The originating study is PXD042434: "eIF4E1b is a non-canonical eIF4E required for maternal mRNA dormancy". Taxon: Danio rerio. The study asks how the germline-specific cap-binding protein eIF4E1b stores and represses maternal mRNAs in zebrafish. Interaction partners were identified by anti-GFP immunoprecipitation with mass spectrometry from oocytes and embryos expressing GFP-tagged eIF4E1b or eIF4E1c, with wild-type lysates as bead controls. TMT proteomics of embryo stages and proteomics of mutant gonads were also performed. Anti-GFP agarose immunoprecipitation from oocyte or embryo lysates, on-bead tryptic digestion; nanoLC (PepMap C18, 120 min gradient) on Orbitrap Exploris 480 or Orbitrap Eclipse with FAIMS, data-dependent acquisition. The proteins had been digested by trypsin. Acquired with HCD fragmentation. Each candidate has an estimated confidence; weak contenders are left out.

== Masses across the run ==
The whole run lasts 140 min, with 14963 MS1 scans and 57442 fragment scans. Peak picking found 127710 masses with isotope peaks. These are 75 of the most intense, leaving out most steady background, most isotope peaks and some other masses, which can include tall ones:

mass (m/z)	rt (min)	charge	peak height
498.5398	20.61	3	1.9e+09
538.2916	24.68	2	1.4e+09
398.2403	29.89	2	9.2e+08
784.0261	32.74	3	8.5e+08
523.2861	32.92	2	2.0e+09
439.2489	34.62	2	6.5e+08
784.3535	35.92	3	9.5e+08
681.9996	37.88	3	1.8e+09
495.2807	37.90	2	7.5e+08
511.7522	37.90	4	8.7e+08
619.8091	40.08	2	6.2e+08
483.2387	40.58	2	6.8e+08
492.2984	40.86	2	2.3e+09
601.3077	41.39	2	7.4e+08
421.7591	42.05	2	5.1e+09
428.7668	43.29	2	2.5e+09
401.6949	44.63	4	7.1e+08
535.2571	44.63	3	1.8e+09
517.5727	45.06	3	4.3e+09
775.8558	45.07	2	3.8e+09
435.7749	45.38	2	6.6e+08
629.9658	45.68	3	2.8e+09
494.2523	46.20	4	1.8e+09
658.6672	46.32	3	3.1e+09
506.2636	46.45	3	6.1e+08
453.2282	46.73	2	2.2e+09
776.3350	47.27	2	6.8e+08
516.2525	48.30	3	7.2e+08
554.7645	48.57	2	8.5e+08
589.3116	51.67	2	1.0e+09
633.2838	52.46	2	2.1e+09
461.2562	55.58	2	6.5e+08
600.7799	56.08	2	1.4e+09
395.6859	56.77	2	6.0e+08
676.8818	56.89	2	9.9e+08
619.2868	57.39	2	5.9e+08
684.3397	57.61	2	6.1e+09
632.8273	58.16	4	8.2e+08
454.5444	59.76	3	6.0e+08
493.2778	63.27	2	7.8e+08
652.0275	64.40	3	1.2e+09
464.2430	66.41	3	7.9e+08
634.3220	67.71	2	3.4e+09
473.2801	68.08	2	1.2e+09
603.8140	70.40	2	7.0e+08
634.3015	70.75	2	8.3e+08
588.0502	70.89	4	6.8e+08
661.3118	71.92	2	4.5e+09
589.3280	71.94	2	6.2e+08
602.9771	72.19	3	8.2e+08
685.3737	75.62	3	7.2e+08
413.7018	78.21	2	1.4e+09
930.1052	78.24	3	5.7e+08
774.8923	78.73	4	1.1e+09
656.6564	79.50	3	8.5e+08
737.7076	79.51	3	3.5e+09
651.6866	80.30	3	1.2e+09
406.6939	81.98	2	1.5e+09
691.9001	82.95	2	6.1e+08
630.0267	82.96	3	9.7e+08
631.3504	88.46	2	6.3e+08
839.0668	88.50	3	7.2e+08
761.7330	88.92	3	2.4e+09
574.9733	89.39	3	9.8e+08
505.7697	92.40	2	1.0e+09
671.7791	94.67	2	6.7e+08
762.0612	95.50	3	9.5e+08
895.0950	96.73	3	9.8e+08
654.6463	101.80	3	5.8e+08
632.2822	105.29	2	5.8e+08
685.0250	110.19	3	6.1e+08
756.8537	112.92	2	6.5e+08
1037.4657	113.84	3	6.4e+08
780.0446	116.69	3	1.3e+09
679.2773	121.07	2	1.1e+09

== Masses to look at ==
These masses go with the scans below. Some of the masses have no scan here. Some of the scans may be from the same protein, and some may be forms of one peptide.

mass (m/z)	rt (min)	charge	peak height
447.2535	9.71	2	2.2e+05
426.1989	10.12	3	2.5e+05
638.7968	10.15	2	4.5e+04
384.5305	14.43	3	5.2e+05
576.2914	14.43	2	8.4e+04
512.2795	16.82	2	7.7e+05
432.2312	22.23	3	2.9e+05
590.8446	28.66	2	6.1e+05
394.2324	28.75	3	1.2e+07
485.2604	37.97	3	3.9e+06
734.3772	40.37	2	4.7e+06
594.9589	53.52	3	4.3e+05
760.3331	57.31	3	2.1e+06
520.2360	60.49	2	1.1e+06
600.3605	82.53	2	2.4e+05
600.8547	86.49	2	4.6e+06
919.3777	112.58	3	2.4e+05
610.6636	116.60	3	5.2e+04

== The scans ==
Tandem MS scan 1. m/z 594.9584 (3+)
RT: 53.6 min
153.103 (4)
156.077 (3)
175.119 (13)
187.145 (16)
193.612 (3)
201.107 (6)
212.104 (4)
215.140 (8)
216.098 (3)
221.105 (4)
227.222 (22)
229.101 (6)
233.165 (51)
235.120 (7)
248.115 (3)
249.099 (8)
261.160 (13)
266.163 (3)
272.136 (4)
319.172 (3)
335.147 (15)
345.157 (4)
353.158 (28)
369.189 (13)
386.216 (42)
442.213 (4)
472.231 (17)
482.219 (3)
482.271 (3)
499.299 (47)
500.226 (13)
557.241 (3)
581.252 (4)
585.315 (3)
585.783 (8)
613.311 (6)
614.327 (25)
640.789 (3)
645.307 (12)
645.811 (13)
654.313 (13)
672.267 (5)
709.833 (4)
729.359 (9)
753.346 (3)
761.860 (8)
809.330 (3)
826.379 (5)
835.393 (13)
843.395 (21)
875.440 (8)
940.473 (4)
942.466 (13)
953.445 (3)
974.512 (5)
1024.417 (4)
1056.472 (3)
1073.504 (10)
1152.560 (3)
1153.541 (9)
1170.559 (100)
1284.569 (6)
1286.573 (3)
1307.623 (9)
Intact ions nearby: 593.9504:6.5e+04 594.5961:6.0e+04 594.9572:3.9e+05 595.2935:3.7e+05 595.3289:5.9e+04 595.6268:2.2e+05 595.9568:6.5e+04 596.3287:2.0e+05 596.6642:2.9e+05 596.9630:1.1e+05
Marked peaks: 1170.559 y10, 233.165 a2, 499.299 y4, 386.216 y3, 353.158 internal-SQH, 614.327 y5, 843.395 y7, 335.147 internal-SQH-H2O, 175.119 y1, 645.811 y11-H2O 2+ M+1, 835.393 y14 2+, 261.160 b2, 942.466 y8, 654.313 y11 2+, 369.189 y3-NH3, 500.226 internal-FSQH, 645.307 y11-H2O 2+, 1073.504 y9, 729.359 y6, 1307.623 y11, 1153.541 y10-NH3, 585.783 y10 2+, 761.860 y13 2+, 235.120 internal-HP, 201.107 internal-PM-CO, 613.311 b5, 1284.569 b11, 229.101 internal-PM, 672.267 internal-PMVNDD, 272.136 y2-NH3, 709.833 y12-NH3 2+, 940.473 b8, 212.104 internal-PN, 442.213 internal-PMVN, 482.271 y4-NH3, 216.098 internal-SQ, 193.612 y3 2+, 1056.472 y9-NH3, 585.315 a5, 753.346 y13-NH3 2+, 557.241 internal-PMVND
Interpretation: IFSQHPMVNDDLPNR
Estimated confidence: near certain, 99%
Other possibilities: none found
Source protein: Flavin-containing monooxygenase (si:dkey-239i20.2, Q5TZD3)

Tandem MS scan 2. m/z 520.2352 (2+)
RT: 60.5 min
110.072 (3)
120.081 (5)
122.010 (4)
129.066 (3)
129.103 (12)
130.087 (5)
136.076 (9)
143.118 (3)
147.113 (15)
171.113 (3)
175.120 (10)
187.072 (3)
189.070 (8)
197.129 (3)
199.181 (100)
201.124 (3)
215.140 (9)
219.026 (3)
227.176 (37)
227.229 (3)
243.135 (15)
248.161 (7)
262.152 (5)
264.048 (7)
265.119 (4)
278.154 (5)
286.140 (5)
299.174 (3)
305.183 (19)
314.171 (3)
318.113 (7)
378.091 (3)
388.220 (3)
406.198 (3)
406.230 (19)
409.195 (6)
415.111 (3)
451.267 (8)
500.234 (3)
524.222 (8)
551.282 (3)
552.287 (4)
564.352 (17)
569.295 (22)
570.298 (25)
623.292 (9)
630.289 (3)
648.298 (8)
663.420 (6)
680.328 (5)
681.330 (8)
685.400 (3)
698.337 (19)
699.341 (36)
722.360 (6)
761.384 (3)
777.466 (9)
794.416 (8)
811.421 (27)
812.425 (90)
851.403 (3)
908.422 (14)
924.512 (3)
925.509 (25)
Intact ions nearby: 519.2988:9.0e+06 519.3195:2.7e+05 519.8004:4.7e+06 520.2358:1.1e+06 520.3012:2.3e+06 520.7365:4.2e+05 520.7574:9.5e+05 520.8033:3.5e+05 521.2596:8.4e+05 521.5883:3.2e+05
Marked peaks: 147.113 y1, 908.422 y8, 129.103 y1-H2O, 623.292 y5, 189.070 b2, 524.222 y4, 318.113 b3, 722.360 y6, 409.195 y3, 130.087 y1-NH3, 278.154 y2, 851.403 y7
Interpretation: MGEVVDMMK
Estimated confidence: very likely, 90%
Other possibilities: none found
Source protein: Cullin-9 isoform X1 (cul9, A0AC58H3W0)
Likely also present: LLLEYTGTK (2+, m/z 519.30): 227.176 b2, 248.161 y2, 305.183 y3, 406.230 y4, 569.295 y5, 698.337 y6, 811.421 y7, 924.512 y8

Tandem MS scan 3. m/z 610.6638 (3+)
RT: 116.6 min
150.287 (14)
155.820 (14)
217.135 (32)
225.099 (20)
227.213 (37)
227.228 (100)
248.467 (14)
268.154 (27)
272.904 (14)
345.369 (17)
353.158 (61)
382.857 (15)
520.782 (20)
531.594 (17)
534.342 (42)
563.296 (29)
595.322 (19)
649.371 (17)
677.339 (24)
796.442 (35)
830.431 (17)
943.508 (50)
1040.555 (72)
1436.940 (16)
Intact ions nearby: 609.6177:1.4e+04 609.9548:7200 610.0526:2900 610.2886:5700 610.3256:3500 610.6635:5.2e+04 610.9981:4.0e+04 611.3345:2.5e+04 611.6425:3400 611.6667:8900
Marked peaks: 1040.555 y8, 353.158 b3, 943.508 y7, 534.342 y4, 796.442 y6, 563.296 b5, 677.339 b6, 520.782 y8 2+, 225.099 b2, 649.371 y5
Interpretation: SHQPINIPFFDVFLR
Estimated confidence: near certain, 99%
Other possibilities: none found
Source protein: Cullin-9 isoform X1 (cul9, A0AC58H3W0)

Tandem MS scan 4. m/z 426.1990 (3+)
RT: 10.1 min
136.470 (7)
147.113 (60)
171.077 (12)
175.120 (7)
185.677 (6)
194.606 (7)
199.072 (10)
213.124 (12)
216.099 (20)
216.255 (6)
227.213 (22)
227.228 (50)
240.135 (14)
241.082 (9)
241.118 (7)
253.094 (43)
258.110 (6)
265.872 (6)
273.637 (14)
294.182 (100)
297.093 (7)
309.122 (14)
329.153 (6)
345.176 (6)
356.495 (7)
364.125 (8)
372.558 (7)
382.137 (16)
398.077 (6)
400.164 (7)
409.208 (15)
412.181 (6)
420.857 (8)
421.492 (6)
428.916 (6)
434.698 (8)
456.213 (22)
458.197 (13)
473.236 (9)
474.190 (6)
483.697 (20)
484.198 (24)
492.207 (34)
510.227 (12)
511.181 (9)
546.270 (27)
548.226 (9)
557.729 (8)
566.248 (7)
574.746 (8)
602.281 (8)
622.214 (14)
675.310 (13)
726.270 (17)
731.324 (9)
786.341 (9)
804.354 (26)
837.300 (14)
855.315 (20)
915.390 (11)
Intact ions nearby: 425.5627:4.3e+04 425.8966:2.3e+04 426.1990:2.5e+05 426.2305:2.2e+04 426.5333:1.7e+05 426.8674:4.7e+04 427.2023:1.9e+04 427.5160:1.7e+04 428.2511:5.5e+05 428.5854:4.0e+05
Marked peaks: 294.182 y2, 147.113 y1, 253.094 internal-HD, 492.207 b8 2+, 546.270 y4, 804.354 y6, 484.198 b8-NH3 2+ M+1, 456.213 b4-NH3, 483.697 b8-NH3 2+, 216.099 internal-SQ, 382.137 internal-EHD, 409.208 y3, 240.135 b2-H2O, 273.637 y4 2+, 458.197 y7-NH3 2+, 675.310 y5, 510.227 y8 2+, 915.390 y7-NH3, 731.324 b6, 511.181 internal-EEHD, 473.236 b4, 786.341 y6-H2O, 434.698 b7 2+, 602.281 b5, 574.746 y9 2+, 364.125 internal-EHD-H2O, 400.164 internal-HDF, 241.118 b2-NH3, 258.110 internal-QE, 345.176 b3, 329.153 y5-H2O 2+
Interpretation: KESQEEHDFK
Estimated confidence: near certain, 99%
Other possibilities: none found
Source protein: Cullin-9 isoform X1 (cul9, A0AC58H3W0)

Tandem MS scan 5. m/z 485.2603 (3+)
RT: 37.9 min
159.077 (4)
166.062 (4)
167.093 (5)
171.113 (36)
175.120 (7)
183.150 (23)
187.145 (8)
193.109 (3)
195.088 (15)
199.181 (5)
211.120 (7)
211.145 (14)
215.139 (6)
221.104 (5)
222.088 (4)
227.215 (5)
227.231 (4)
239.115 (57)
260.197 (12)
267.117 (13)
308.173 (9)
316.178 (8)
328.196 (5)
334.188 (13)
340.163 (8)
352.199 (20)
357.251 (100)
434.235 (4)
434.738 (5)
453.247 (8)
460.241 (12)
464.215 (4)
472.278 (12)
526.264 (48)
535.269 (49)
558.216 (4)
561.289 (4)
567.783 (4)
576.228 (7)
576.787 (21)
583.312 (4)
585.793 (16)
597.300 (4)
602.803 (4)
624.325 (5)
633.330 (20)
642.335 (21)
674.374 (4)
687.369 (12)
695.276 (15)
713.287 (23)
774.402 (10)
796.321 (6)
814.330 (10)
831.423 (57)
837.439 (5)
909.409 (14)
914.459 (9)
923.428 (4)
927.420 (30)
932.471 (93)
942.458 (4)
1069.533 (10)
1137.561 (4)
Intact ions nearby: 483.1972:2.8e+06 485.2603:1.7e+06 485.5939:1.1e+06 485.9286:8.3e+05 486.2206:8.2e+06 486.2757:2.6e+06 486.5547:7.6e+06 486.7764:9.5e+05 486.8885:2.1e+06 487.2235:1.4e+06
Marked peaks: 357.251 y3, 932.471 y9, 831.423 y8, 239.115 internal-TH, 535.269 y10 2+, 526.264 y10-H2O 2+, 171.113 b2, 183.150 internal-PI-CO, 642.335 y12 2+, 576.787 y11-H2O 2+, 352.199 internal-LTH, 633.330 y12-H2O 2+, 585.793 y11 2+, 211.145 internal-PI, 334.188 internal-LTH-H2O, 472.278 y4, 260.197 y2, 687.369 y6, 1069.533 y10, 774.402 y7, 914.459 y9-H2O, 453.247 internal-LTHT, 187.145 internal-LT-CO, 340.163 internal-THT, 211.120 internal-TH-CO, 215.139 internal-LT, 221.104 internal-TH-H2O, 583.312 y5-NH3, 159.077 internal-TG
Interpretation: GLLTHTGSSQDPIK
Estimated confidence: near certain, 99%
Other possibilities: none found
Source protein: Cullin-9 isoform X1 (cul9, A0AC58H3W0)

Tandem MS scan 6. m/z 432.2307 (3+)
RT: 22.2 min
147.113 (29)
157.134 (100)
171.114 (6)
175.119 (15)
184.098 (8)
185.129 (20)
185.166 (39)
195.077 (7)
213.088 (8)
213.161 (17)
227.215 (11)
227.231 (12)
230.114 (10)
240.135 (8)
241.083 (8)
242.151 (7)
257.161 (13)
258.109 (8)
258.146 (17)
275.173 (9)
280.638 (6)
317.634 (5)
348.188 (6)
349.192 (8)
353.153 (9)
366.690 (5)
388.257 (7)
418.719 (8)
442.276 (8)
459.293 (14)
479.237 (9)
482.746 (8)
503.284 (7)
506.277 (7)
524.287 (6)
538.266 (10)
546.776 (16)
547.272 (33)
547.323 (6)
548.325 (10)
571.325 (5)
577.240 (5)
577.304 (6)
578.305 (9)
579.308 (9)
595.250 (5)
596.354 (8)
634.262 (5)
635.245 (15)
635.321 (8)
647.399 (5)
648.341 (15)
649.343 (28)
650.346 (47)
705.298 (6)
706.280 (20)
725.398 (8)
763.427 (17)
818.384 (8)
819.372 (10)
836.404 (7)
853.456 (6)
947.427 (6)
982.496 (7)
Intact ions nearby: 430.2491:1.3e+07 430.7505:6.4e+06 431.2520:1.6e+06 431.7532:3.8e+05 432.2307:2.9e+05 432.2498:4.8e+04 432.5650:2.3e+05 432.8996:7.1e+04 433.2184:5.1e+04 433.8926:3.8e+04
Marked peaks: 157.134 a2, 547.272 y9-NH3 2+, 147.113 y1, 185.129 b2, 258.146 y2-NH3, 546.776 y9-H2O 2+, 459.293 y4, 257.161 y2-H2O, 819.372 b7-NH3, 275.173 y2, 818.384 b7-H2O, 596.354 y5, 482.746 y8-H2O 2+, 418.719 y7-NH3 2+, 725.398 y6, 388.257 y3, 982.496 y8, 853.456 y7
Interpretation: ALQEQEHALQK
Estimated confidence: near certain, 99%
Other possibilities: none found
Source protein: Structural maintenance of chromosomes protein (smc4, E7FGC2)

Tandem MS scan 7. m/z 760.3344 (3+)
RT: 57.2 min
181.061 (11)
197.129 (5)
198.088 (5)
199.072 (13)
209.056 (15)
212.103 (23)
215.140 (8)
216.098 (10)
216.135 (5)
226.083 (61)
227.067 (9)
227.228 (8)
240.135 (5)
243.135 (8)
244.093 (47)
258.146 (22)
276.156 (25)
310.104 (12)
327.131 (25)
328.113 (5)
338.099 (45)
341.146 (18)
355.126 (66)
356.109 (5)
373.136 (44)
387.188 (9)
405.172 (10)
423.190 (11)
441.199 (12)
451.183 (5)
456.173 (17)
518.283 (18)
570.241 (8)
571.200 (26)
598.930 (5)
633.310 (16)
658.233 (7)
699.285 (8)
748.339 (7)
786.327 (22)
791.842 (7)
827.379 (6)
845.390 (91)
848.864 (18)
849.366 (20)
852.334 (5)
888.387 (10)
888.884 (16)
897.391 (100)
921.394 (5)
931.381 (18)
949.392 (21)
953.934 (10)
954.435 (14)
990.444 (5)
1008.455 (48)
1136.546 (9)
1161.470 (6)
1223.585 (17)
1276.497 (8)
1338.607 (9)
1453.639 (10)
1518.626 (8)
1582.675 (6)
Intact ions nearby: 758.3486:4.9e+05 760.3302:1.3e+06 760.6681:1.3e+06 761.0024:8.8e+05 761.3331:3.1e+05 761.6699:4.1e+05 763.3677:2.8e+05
Marked peaks: 897.391 y15 2+, 845.390 y7, 355.126 b3-H2O, 226.083 b2-H2O, 1008.455 y8, 244.093 b2, 373.136 b3, 571.200 internal-PNEDD, 276.156 y2, 212.103 internal-PN, 258.146 y2-H2O, 849.366 y14 2+ M+1, 341.146 internal-PNE, 518.283 y4, 848.864 y14 2+, 456.173 internal-PNED, 1223.585 y10, 633.310 y5, 888.884 y15-NH3 2+, 954.435 y16 2+ M+1, 441.199 internal-PDDL, 1453.639 y12, 888.387 y15-H2O 2+, 953.934 y16 2+, 216.098 a2, 1338.607 y11, 227.067 b2-NH3, 1136.546 y9, 387.188 y3-H2O, 699.285 internal-PDDLEE, 243.135 internal-EL, 570.241 internal-PDDLE, 215.140 internal-EL-CO, 658.233 internal-PNEDDS, 748.339 y6, 791.842 y13 2+, 827.379 y7-H2O, 1582.675 y13, 990.444 y8-H2O, 216.135 internal-SK, 328.113 internal-PDD, 356.109 b3-NH3
Interpretation: ENELPNEDDSKYPDDLEEK
Estimated confidence: near certain, 99%
Other possibilities: none found
Source protein: Cullin-9 isoform X1 (cul9, A0AC58H3W0)

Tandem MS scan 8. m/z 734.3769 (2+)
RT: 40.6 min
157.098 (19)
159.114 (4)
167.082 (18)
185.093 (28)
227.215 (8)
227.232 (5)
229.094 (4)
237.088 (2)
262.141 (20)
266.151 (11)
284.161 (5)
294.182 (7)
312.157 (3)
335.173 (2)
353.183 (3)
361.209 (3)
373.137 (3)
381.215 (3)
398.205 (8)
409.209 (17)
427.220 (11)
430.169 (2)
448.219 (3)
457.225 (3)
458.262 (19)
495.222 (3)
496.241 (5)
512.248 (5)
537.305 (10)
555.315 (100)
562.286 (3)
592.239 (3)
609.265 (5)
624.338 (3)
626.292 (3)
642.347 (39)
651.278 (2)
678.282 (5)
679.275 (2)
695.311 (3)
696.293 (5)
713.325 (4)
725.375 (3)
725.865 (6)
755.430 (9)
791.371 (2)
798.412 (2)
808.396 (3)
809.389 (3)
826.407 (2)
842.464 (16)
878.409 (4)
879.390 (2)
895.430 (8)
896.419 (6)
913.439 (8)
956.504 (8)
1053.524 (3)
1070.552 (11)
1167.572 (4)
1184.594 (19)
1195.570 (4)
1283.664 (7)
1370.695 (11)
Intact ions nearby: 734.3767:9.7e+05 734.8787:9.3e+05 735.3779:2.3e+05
Marked peaks: nothing assigned
Interpretation: unknown

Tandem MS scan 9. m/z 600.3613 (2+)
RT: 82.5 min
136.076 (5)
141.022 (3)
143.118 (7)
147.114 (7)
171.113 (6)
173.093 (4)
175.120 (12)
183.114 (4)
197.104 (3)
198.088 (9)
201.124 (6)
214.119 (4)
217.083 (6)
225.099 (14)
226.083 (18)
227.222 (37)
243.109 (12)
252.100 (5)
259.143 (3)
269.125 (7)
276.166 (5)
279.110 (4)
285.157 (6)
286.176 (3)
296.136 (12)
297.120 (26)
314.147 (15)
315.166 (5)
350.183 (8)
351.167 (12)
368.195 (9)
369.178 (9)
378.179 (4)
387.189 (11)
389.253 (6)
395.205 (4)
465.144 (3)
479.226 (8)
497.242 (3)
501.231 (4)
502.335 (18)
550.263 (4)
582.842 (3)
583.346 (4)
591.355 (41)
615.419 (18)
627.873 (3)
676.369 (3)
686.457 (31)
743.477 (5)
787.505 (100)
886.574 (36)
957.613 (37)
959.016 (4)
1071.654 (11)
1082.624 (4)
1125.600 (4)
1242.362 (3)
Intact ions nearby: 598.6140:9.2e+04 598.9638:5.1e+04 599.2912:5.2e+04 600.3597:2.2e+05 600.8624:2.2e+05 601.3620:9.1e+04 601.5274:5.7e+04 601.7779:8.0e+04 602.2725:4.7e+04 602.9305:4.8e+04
Marked peaks: 787.505 y7, 591.355 prec-H2O 2+, 957.613 y9, 886.574 y8, 686.457 y6, 297.120 b3-NH3, 226.083 b2-NH3, 615.419 y5, 502.335 y4, 314.147 b3, 225.099 b2-H2O, 296.136 b3-H2O, 243.109 b2, 175.120 y1, 1071.654 y10, 143.118 internal-AV-CO, 389.253 y3, 171.113 internal-AV, 285.157 internal-NAV, 201.124 internal-VT, 276.166 y2, 173.093 internal-TA, 183.114 internal-VT-H2O, 395.205 b4-H2O, 286.176 internal-TAL, 259.143 y2-NH3
Interpretation: QNAVTALLLTR
Estimated confidence: near certain, 99%
Other possibilities: none found
Source protein: Cullin-9 isoform X1 (cul9, A0AC58H3W0)

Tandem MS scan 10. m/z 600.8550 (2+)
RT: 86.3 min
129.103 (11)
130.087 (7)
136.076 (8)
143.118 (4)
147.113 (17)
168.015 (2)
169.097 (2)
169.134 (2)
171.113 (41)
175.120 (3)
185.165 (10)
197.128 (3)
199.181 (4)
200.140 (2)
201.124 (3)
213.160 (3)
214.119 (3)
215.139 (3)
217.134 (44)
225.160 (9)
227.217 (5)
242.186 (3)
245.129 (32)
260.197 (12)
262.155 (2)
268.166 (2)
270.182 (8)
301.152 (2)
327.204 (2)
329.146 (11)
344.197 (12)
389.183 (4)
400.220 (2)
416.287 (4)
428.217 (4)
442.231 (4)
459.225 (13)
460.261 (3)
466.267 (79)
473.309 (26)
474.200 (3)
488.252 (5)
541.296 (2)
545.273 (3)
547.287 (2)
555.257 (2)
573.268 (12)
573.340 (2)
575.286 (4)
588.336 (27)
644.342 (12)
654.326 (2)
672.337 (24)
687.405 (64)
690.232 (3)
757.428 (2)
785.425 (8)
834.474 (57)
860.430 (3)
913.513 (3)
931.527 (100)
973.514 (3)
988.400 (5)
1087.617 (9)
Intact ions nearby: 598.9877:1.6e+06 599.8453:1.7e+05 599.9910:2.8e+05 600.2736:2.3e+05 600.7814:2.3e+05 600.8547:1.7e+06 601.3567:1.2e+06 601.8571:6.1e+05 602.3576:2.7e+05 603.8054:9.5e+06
Marked peaks: nothing assigned
Interpretation: unknown

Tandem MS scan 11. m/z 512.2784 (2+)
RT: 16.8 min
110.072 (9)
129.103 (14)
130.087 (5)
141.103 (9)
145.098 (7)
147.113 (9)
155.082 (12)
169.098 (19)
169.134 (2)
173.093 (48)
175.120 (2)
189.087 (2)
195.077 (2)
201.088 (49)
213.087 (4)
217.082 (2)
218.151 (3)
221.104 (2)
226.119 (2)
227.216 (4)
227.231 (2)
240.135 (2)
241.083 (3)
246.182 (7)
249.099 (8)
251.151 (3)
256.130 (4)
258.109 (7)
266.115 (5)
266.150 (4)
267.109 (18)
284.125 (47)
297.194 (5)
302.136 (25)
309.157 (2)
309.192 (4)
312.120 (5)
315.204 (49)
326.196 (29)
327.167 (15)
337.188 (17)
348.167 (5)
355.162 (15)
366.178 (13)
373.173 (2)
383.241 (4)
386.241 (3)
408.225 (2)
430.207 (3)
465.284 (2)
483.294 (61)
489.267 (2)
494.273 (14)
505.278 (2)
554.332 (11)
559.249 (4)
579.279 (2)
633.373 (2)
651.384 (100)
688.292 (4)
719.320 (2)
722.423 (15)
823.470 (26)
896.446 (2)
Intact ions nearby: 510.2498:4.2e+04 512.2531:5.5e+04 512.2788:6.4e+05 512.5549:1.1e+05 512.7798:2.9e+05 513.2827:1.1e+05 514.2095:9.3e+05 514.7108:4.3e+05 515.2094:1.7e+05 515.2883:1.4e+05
Marked peaks: 651.384 y7, 483.294 y5, 315.204 y3, 201.088 b2, 173.093 a2, 284.125 b3-H2O, 326.196 y7 2+, 823.470 y9, 302.136 b3, 169.098 internal-AP, 337.188 internal-APAP, 722.423 y8, 355.162 b4-H2O, 129.103 y1-H2O, 554.332 y6, 147.113 y1, 141.103 internal-AP-CO, 297.194 y3-H2O, 130.087 y1-NH3, 266.150 internal-PAP, 218.151 y2, 386.241 y4, 373.173 b4, 240.135 internal-APA, 505.278 internal-PAPAPA
Interpretation: AETAPAPAPAK
Estimated confidence: near certain, 99%
Other possibilities: none found
Source protein: Histone H1 (si:dkey-108k21.10, E7F8J2)
Likely also present: SRGEEEEDDAEAAK (3+, m/z 512.55): 430.207 b4, 489.267 y5, 559.249 b5, 688.292 b6, 719.320 y7

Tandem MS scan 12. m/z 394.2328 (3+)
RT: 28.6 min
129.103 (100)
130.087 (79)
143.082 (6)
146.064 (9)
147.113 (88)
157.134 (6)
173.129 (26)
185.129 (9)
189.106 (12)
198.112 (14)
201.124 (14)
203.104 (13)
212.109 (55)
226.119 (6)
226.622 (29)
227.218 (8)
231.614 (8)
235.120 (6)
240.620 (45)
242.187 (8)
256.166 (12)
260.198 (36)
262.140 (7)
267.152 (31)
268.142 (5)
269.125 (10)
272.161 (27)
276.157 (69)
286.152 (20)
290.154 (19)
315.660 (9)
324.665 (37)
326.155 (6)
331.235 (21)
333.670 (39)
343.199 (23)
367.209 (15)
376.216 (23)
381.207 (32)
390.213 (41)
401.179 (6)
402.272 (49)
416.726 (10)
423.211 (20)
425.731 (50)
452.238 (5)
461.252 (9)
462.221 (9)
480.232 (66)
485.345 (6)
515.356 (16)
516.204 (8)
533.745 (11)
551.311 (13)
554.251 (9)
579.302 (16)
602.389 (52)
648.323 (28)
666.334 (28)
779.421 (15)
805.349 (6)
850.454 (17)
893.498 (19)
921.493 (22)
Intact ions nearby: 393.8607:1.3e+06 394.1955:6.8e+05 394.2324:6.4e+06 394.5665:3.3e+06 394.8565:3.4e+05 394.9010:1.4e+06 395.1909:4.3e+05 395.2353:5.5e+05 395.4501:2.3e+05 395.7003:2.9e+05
Marked peaks: 129.103 y1-H2O, 147.113 y1, 130.087 y1-NH3, 480.232 b4, 212.109 b3 2+, 602.389 y6, 425.731 b8 2+, 402.272 y4, 240.620 b4 2+, 390.213 b7 2+, 333.670 b6 2+, 324.665 b6-H2O 2+, 260.198 y2, 381.207 b7-H2O 2+, 666.334 b6, 648.323 b6-H2O, 272.161 internal-SLA, 173.129 internal-SL-CO, 343.199 internal-SLAA, 921.493 b9, 331.235 y3, 286.152 b2, 423.211 b3, 893.498 a9, 290.154 b5 2+, 850.454 b8, 579.302 b5, 515.356 y5, 779.421 b7, 201.124 internal-SL, 203.104 b3-H2O 2+, 256.166 internal-LAA, 269.125 b2-NH3, 416.726 b8-H2O 2+, 462.221 b4-H2O, 185.129 internal-LA, 461.252 b9 2+, 231.614 b4-H2O 2+, 242.187 y2-H2O, 157.134 internal-LA-CO, 143.082 internal-AA, 452.238 a4, 268.142 b2-H2O
Interpretation: ERHGVSLAALK
Estimated confidence: near certain, 99%
Other possibilities: none found
Source protein: Histone H1 (si:dkey-108k21.10, E7F8J2)

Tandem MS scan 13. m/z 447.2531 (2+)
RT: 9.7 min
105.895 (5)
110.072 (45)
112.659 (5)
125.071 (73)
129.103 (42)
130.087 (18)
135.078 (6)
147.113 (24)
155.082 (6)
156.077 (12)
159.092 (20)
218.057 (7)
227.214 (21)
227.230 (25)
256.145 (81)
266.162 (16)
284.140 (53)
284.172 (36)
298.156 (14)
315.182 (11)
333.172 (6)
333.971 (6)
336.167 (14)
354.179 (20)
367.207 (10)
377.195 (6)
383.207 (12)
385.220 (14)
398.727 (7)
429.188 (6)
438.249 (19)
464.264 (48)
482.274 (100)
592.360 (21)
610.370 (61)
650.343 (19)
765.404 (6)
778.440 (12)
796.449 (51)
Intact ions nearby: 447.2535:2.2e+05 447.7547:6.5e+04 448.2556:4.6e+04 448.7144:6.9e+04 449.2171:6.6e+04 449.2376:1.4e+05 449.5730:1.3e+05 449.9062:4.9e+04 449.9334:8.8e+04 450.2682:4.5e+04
Marked peaks: 482.274 y4, 256.145 a2, 610.370 y5, 284.140 b2, 796.449 y6, 464.264 y4-H2O, 110.072 immonium H, 129.103 y1-H2O, 284.172 y2, 147.113 y1, 592.360 y5-H2O, 159.092 immonium W, 438.249 prec-H2O 2+, 130.087 y1-NH3, 266.162 y2-H2O, 385.220 y3, 336.167 internal-PTH, 778.440 y6-H2O, 315.182 internal-WK, 367.207 y3-H2O, 398.727 y6 2+
Interpretation: PWKPTHK
Estimated confidence: near certain, 99%
Other possibilities: none found
Source protein: Cullin-9 isoform X1 (cul9, A0AC58H3W0)

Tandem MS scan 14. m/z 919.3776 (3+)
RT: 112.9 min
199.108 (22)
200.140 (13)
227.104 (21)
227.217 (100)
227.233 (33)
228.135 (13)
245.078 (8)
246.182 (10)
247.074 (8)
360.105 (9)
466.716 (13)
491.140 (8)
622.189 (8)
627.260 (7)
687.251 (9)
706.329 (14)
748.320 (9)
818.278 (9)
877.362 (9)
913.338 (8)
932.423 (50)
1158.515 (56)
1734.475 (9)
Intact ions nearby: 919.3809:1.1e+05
Marked peaks: 1158.515 y10, 932.423 y8, 199.108 internal-PE-CO, 227.104 internal-PE, 706.329 y6, 200.140 a2, 466.716 y8 2+, 228.135 b2, 246.182 y2, 687.251 internal-PEEESD, 877.362 b7, 748.320 b6, 360.105 internal-DED, 245.078 internal-ED, 247.074 internal-MD
Interpretation: NLEDFEEMMDEDVPEPEEESDVK picked at isotope +1
Estimated confidence: very likely, 90%
Other possibilities: none found
Source protein: Cullin-9 isoform X1 (cul9, A0AC58H3W0)

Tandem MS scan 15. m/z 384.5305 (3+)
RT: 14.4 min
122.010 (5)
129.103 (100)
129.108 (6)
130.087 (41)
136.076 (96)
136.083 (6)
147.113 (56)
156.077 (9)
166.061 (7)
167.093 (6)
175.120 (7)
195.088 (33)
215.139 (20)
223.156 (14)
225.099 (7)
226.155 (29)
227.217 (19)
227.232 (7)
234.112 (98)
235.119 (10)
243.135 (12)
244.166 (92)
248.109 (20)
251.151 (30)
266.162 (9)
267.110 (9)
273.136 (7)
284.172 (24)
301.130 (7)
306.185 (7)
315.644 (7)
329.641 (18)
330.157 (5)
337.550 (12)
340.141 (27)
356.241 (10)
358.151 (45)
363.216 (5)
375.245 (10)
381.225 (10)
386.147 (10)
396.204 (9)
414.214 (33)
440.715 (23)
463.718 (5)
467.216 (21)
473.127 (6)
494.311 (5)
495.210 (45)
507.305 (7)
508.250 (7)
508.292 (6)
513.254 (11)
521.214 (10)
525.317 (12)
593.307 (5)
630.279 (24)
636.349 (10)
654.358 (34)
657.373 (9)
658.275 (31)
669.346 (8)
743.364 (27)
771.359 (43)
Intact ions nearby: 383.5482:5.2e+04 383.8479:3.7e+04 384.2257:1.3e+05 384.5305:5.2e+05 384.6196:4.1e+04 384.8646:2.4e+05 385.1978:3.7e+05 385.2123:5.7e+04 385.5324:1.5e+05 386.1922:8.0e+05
Marked peaks: 129.103 y1-H2O, 136.076 immonium Y, 244.166 y2, 147.113 y1, 358.151 b3, 495.210 b4, 771.359 b6, 130.087 y1-NH3, 195.088 b2, 414.214 internal-HYL, 658.275 b5, 251.151 internal-LH, 226.155 y2-H2O, 743.364 a6, 340.141 b3-H2O, 630.279 a5, 467.216 a4, 248.109 b4 2+, 329.641 b5 2+, 223.156 internal-LH-CO, 235.119 internal-HP, 381.225 y3, 521.214 internal-GYHY, 657.373 y5, 301.130 internal-YH, 273.136 internal-YH-CO, 167.093 a2, 494.311 y4, 363.216 y3-H2O, 330.157 a3
Interpretation: HGYHYLHPK
Estimated confidence: near certain, 99%
Other possibilities: none found
Source protein: Cullin-9 isoform X1 (cul9, A0AC58H3W0)

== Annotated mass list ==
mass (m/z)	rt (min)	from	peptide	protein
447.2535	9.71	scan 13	PWKPTHK	cul9
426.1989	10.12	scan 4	KESQEEHDFK	cul9
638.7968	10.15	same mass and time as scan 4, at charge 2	KESQEEHDFK	cul9
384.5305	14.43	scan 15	HGYHYLHPK	cul9
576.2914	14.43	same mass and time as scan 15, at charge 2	HGYHYLHPK	cul9
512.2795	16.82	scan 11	AETAPAPAPAK	si:dkey-108k21.10
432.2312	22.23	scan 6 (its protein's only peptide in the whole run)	ALQEQEHALQK	smc4 (rests on one peptide)
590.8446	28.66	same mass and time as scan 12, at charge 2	ERHGVSLAALK	si:dkey-108k21.10
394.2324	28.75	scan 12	ERHGVSLAALK	si:dkey-108k21.10
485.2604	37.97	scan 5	GLLTHTGSSQDPIK	cul9
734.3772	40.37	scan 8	no label	-
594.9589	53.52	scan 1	IFSQHPMVNDDLPNR	si:dkey-239i20.2
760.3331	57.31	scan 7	ENELPNEDDSKYPDDLEEK	cul9
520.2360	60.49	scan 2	MGEVVDMMK	cul9
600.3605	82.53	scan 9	QNAVTALLLTR	cul9
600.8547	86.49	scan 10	no label	-
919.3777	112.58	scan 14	NLEDFEEMMDEDVPEPEEESDVK picked at isotope +1	cul9
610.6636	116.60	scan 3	SHQPINIPFFDVFLR	cul9

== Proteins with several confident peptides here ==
- Scans 2, 3, 4, 5, 7, 9, 13, 14 and 15: 9 peptides of Cullin-9 isoform X1 (cul9, A0AC58H3W0). These scans cover residues 696-714, 733-741, 798-808, 977-986, 1180-1194, 1716-1738, 1858-1871, 1888-1896 and 2330-2336 of its 2594 residues.
- Scans 11 and 12: 2 peptides of Histone H1 (si:dkey-108k21.10, E7F8J2). These scans cover residues 2-12 and 42-52 of its 206 residues.